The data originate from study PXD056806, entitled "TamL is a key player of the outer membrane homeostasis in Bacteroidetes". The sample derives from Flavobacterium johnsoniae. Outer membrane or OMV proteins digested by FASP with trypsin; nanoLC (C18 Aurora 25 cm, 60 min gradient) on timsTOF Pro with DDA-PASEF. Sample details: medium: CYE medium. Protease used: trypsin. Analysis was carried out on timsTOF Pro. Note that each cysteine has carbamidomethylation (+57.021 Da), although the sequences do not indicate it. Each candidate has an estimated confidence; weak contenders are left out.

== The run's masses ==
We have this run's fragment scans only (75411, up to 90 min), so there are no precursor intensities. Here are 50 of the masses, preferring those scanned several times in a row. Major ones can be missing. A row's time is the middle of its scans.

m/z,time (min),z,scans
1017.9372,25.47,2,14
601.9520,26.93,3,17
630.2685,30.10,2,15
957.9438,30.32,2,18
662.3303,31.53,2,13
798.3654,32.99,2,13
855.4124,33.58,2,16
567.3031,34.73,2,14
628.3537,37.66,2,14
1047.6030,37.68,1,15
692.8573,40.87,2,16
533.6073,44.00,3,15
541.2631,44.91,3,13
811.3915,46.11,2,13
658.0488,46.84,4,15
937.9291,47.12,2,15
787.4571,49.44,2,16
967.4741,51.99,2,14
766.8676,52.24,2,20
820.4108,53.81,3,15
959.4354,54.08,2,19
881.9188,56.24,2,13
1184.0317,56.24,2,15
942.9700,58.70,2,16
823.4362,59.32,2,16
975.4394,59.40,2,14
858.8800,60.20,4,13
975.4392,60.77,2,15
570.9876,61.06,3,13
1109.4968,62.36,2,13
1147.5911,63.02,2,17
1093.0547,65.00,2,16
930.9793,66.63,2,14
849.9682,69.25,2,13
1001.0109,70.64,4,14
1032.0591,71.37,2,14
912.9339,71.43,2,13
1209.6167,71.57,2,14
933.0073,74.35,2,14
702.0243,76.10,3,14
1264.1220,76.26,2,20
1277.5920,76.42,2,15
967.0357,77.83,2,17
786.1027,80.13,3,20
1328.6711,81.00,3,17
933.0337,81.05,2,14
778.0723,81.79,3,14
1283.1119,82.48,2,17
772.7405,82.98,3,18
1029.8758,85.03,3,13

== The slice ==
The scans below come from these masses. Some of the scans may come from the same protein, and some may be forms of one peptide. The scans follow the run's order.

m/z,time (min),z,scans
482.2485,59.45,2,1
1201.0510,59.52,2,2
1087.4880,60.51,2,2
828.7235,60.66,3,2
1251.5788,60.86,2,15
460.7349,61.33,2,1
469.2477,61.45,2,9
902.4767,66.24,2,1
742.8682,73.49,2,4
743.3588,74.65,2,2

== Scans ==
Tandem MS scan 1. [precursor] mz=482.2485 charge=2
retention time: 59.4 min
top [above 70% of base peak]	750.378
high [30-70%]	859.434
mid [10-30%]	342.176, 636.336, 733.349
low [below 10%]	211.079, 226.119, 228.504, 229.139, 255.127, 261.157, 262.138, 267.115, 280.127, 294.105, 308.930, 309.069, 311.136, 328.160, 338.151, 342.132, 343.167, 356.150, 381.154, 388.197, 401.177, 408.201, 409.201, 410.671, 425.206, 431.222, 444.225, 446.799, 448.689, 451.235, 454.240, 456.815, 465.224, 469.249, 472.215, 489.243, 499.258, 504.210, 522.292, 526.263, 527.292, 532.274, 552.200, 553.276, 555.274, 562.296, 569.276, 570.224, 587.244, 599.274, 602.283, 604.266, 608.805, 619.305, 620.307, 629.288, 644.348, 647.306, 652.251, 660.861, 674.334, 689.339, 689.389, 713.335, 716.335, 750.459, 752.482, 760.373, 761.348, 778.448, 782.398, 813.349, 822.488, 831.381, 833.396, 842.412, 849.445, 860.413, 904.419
Interpreted peaks: 262.138 [y2 +DK], 409.201 [y3 +F], 522.292 [y4 +L], 636.336 [y5 +N], 750.378 [y6 +N], 849.445 [y7 +V], 328.160 [b3 +NVN], 619.305 [y5-NH3], 733.349 [y6-NH3], 311.136 [b3-NH3], 342.176 [int NNL], 489.243 [int NNLF]
Candidates:
1) NVNNLFDK (prob. 0.99)

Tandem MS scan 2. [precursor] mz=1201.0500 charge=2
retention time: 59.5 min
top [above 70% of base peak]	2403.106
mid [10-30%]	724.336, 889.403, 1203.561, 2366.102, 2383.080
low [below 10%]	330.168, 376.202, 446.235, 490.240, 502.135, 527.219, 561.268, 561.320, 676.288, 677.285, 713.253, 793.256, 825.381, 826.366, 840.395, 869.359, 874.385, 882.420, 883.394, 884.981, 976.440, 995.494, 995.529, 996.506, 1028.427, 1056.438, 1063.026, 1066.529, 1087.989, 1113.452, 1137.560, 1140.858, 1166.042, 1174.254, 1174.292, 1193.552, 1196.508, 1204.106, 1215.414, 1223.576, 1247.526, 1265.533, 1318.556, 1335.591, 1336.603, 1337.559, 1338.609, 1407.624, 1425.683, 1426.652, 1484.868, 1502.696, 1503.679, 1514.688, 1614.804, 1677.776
Interpreted peaks: 490.240 [y4], 724.336 [y6 +YA], 825.381 [y7 +T], 882.420 [y8 +G], 995.494 [y9 +L], 1066.529 [y10 +A], 1137.560 [y11 +A], 1425.683 [y14 +SSN], 446.235 [b4], 561.268 [b5 +D], 676.288 [b6 +D], 889.403 [b8 +NV], 976.440 [b9 +S], 1335.591 [b13], 1677.776 [b17], 1247.526 [b12-NH3], 1318.556 [b13-NH3], 1502.696 [b15-NH3]
Candidates:
1) NIFADDNVSSSNAALGTYASNNR (prob. 0.99)

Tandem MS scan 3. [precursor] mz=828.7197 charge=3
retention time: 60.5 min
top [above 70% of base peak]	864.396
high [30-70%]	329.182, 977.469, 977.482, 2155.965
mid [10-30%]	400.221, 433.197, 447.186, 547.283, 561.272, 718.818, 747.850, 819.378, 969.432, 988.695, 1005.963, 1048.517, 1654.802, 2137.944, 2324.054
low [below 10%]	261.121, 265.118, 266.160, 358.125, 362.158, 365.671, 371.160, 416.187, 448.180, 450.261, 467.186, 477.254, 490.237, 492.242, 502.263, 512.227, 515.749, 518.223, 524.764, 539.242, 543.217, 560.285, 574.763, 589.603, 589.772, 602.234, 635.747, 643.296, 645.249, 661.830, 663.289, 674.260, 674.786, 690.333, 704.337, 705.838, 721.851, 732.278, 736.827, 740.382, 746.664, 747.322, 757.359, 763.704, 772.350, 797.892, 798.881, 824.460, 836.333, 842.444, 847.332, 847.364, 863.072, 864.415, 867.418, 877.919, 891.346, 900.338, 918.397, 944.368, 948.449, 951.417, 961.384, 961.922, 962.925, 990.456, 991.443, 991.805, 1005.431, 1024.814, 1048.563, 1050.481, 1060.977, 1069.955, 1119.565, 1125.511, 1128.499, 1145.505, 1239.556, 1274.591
Interpreted peaks: 490.237 [y4], 561.272 [y5 +A], 864.396 [y8 +GT(-h2o)Y], 977.482 [y9 +L], 1048.517 [y10 +A], 524.764 [y10^2+], 1119.565 [y11 +A], 560.285 [y11^2+], 704.337 [y14^2+ +SSN], 747.850 [y15^2+ +S], 969.432 [y19^2+], 2155.965 [y21 +FA], 329.182 [b3 +TNI], 547.283 [b5 +FA], 990.456 [b9], 847.364 [y8-NH3], 2137.944 [y21-H2O]
Candidates:
1) TNIFADDNVSSSNAALGT(-h2o)YASNNR (prob. 0.40)

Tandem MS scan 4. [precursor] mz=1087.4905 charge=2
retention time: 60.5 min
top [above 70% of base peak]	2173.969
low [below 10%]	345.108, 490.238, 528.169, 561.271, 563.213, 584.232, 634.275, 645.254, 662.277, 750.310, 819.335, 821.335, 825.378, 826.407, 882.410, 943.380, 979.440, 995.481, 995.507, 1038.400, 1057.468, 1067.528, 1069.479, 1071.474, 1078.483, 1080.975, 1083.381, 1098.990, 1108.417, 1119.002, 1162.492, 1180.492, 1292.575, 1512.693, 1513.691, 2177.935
Compared with scan 2, the neutral mass is about 227.12 Da lighter. Recurring here: that scan's y4, y7, y8 and y9. Shifted by that mass: scan 2's b8 to 662.277 (b6 here).
Interpreted peaks: 490.238 [y4], 561.271 [y5 +A], 825.378 [y7 +TY], 882.410 [y8 +G], 995.481 [y9 +L], 1512.693 [y15], 563.213 [b5], 662.277 [b6 +V], 1292.575 [b13], 645.254 [b6-NH3], 1078.483 [precursor-H2O^2+], 2173.969 [precursor], 1513.691 [y15 M+1]
Candidates:
1) FADDNVSSSNAALGTYASNNR (prob. 0.90)

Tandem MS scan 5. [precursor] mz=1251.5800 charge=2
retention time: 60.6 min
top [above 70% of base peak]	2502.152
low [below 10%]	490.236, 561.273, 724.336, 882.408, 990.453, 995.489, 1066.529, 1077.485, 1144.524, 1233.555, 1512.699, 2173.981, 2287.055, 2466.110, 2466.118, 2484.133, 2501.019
Against scan 2, the neutral mass is about 101.06 Da heavier. Recurring here: scan 2's y4, y6, y8, y9 and y10. Shifted by that mass: scan 2's b8 to 990.453 (b9 here), b9 to 1077.485 (b10 here).
Interpreted peaks: 490.236 [y4], 561.273 [y5 +A], 724.336 [y6 +Y], 882.408 [y8 +GT], 995.489 [y9 +L], 1066.529 [y10 +A], 1512.699 [y15], 2173.981 [y21], 2287.055 [y22 +I], 990.453 [b9], 1077.485 [b10 +S], 2502.152 [precursor]
Candidates:
1) TNIFADDNVSSSNAALGTYASNNR (prob. 0.90)

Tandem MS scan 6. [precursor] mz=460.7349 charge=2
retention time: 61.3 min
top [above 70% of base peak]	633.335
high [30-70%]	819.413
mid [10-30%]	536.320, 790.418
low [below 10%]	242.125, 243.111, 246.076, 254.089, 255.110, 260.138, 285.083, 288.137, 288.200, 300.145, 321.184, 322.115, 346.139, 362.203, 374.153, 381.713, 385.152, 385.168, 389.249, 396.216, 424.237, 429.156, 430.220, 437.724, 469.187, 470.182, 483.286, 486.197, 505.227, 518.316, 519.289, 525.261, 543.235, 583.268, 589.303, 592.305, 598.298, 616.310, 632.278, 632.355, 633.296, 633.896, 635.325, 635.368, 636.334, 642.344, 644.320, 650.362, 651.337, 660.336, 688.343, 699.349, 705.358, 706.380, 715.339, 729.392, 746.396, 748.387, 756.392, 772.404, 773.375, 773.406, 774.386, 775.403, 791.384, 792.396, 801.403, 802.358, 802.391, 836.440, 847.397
Interpreted peaks: 288.200 [y2 +LR], 389.249 [y3 +T], 536.320 [y4 +F], 633.335 [y5 +N(-nh3)], 819.413 [y6 +W], 288.137 [b2 +TW], 385.152 [b3 +N(-nh3)], 518.316 [y4-H2O], 519.289 [y4-NH3], 616.310 [y5-NH3], 801.403 [y6-H2O], 802.391 [y6-NH3], 260.138 [a2], 346.139 [int N(-nh3)FT]
Candidates:
1) TWN(-nh3)FTLR (prob. 0.75)

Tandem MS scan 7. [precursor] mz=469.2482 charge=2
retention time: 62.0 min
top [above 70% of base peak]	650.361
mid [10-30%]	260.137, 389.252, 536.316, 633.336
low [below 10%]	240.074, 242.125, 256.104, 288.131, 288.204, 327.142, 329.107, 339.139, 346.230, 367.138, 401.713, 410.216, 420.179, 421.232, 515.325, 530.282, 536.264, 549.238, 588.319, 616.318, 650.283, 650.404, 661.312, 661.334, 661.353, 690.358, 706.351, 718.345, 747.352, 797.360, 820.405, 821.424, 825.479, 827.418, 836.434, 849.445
Interpreted peaks: 288.204 [y2 +LR], 389.252 [y3 +T], 536.316 [y4 +F], 650.361 [y5 +N], 836.434 [y6 +W], 288.131 [b2 +TW], 549.238 [b4 +NF], 650.283 [b5 +T], 633.336 [y5-NH3], 410.216 [y6-NH3^2+], 260.137 [a2]
Candidates:
1) TWNFTLR (prob. 0.99)

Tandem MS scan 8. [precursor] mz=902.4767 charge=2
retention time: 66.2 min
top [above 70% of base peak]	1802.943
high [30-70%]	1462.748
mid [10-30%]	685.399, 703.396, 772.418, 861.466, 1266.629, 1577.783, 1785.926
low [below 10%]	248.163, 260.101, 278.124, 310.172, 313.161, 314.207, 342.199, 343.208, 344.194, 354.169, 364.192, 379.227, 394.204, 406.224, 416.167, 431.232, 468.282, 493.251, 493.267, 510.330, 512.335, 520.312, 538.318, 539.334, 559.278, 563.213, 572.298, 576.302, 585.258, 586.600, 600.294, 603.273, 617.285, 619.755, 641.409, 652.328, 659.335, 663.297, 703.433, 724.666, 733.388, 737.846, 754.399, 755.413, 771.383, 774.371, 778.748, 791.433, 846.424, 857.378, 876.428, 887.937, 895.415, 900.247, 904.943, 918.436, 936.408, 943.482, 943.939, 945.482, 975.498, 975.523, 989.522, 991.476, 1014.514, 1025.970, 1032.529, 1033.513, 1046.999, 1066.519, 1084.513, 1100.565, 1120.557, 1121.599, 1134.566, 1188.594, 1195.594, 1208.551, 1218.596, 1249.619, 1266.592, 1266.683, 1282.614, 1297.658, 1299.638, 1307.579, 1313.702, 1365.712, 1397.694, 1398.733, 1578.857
Interpreted peaks: 248.163 [y2 +TK], 406.224 [y4 +GT], 493.267 [y5 +S], 703.396 [y7 +PI], 861.466 [y9 +AS], 431.232 [y9^2+], 975.498 [y10 +N], 1032.529 [y11 +G], 1266.629 [y13 +FS], 1365.712 [y14 +V], 1462.748 [y15 +P], 1577.783 [y16 +D], 342.199 [b3 +LID], 538.318 [b5 +PV], 685.399 [b6 +F], 772.418 [b7 +S], 943.482 [b9 +GN], 1014.514 [b10 +A], 1398.733 [b14], 1249.619 [y13-NH3], 520.312 [b5-H2O], 754.399 [b7-H2O], 1084.513 [b11-NH3], 314.207 [a3], 510.330 [a5], 344.194 [int PVF]
Candidates:
1) LIDPVFSGNASPISGTTK (prob. 0.99)

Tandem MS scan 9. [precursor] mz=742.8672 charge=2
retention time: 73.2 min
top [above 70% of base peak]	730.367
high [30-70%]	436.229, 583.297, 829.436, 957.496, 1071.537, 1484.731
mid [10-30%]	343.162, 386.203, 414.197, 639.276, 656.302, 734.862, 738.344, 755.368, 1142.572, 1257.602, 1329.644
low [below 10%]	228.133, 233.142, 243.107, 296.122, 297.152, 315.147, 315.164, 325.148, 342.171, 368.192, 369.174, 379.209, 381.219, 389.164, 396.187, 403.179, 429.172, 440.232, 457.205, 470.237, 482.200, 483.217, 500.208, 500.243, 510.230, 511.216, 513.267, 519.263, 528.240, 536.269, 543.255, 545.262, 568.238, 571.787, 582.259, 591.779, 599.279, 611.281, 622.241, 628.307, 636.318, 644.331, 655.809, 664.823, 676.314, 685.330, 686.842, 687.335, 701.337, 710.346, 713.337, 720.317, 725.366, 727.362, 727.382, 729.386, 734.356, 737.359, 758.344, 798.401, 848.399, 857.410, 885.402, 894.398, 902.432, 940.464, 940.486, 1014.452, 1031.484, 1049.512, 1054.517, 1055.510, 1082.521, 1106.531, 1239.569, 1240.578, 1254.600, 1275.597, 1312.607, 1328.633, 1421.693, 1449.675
Interpreted peaks: 379.209 [y3 +FGR], 436.229 [y4 +G], 583.297 [y5 +F], 730.367 [y6 +F], 829.436 [y7 +V], 957.496 [y8 +Q], 1071.537 [y9 +N], 536.269 [y9^2+], 1142.572 [y10 +A], 571.787 [y10^2+], 1257.602 [y11 +D], 1328.633 [y12 +A], 664.823 [y12^2+], 228.133 [b3 +GVA], 343.162 [b4 +D], 414.197 [b5 +A], 528.240 [b6 +N], 656.302 [b7 +Q], 755.368 [b8 +V], 902.432 [b9 +F], 1049.512 [b10 +F], 1106.531 [b11 +G], 713.337 [y6-NH3], 940.464 [y8-NH3], 1054.517 [y9-NH3], 1240.578 [y11-NH3], 655.809 [y12-H2O^2+], 325.148 [b4-H2O], 396.187 [b5-H2O], 510.230 [b6-H2O], 511.216 [b6-NH3], 639.276 [b7-NH3], 737.359 [b8-H2O], 738.344 [b8-NH3], 885.402 [b9-NH3], 1031.484 [b10-H2O], 315.164 [a4], 386.203 [a5], 500.243 [a6], 628.307 [a7], 734.356 [precursor-NH3^2+], 1484.731 [precursor], 243.107 [int NQ], 429.172 [int DANQ], 734.862 [precursor-NH3^2+ M+1]
Candidates:
1) GVADANQVFFGFGR (prob. 0.99)

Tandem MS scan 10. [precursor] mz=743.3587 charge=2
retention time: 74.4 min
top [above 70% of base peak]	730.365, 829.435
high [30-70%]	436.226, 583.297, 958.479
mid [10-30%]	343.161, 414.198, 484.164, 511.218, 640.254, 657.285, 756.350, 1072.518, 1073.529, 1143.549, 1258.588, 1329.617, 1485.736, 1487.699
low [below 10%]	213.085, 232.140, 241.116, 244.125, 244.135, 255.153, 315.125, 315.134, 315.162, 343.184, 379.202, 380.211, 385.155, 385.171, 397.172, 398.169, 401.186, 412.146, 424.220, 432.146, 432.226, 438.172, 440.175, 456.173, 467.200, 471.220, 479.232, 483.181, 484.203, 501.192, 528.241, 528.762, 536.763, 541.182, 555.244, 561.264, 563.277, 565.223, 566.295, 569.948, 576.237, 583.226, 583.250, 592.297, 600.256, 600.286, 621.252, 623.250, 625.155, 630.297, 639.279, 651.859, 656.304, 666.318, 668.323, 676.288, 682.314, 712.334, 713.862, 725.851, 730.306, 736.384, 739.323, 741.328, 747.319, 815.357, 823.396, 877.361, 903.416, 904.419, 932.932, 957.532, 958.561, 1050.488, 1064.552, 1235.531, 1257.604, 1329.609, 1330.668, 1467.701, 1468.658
Compared with scan 9, this peptide measures about 0.98 Da heavier. Shared peaks include that scan's b4, b5, b6, y3, y4, y5, y6 and y7. Shifted by that mass: that scan's b7 to 657.285, b8 to 756.350, b9 to 903.416, b10 to 1050.488, y8 to 958.479.
Interpreted peaks: 232.140 [y2 +GR], 379.202 [y3 +F], 436.226 [y4 +G], 583.297 [y5 +F], 730.365 [y6 +F], 829.435 [y7 +V], 958.479 [y8 +Q(deam)], 1072.518 [y9 +N], 536.763 [y9^2+], 1143.549 [y10 +A], 1258.588 [y11 +D], 1329.617 [y12 +A], 343.161 [b4], 414.198 [b5 +A], 528.241 [b6 +N], 657.285 [b7 +Q(deam)], 756.350 [b8 +V], 903.416 [b9 +F], 1050.488 [b10 +F], 656.304 [y12-H2O^2+], 511.218 [b6-NH3], 639.279 [b7-H2O], 640.254 [b7-NH3], 739.323 [b8-NH3], 1073.529 [y9 M+1]
Candidates:
1) GVADANQ(deam)VFFGFGR (prob. 0.99)

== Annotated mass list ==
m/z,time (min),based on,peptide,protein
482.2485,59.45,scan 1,NVNNLFDK,SusC-like TonB-dependent receptor (A5FLZ8)
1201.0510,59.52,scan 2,NIFADDNVSSSNAALGTYASNNR,SusC-like TonB-dependent receptor (A5FLZ8)
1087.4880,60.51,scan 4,FADDNVSSSNAALGTYASNNR,SusC-like TonB-dependent receptor (A5FLZ8)
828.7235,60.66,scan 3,TNIFADDNVSSSNAALGT(-h2o)YASNNR (only a guess),"SusC-like TonB-dependent receptor (A5FLZ8), if the peptide is right"
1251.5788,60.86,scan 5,TNIFADDNVSSSNAALGTYASNNR,SusC-like TonB-dependent receptor (A5FLZ8)
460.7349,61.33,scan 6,TWN(-nh3)FTLR (uncertain),"SusC-like TonB-dependent receptor (A5FLZ8), if the peptide is right"
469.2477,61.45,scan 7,TWNFTLR,SusC-like TonB-dependent receptor (A5FLZ8)
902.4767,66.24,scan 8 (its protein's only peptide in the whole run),LIDPVFSGNASPISGTTK,"L-ascorbate metabolism protein UlaG, beta-lactamase superfamily (A0A1M5IS63) (rests on one peptide)"
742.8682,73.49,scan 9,GVADANQVFFGFGR,SusC-like TonB-dependent receptor (A5FLZ8)
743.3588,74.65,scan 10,GVADANQ(deam)VFFGFGR,SusC-like TonB-dependent receptor (A5FLZ8)

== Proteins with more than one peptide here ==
- Scans 1, 2, 4, 5, 7, 9 and 10: 6 peptides of SusC-like TonB-dependent receptor (Fjoh_0736, A5FLZ8). These scans cover residues 877-884, 892-915 and 919-939 of its 942 residues. Scans 3 and 6 may belong here too.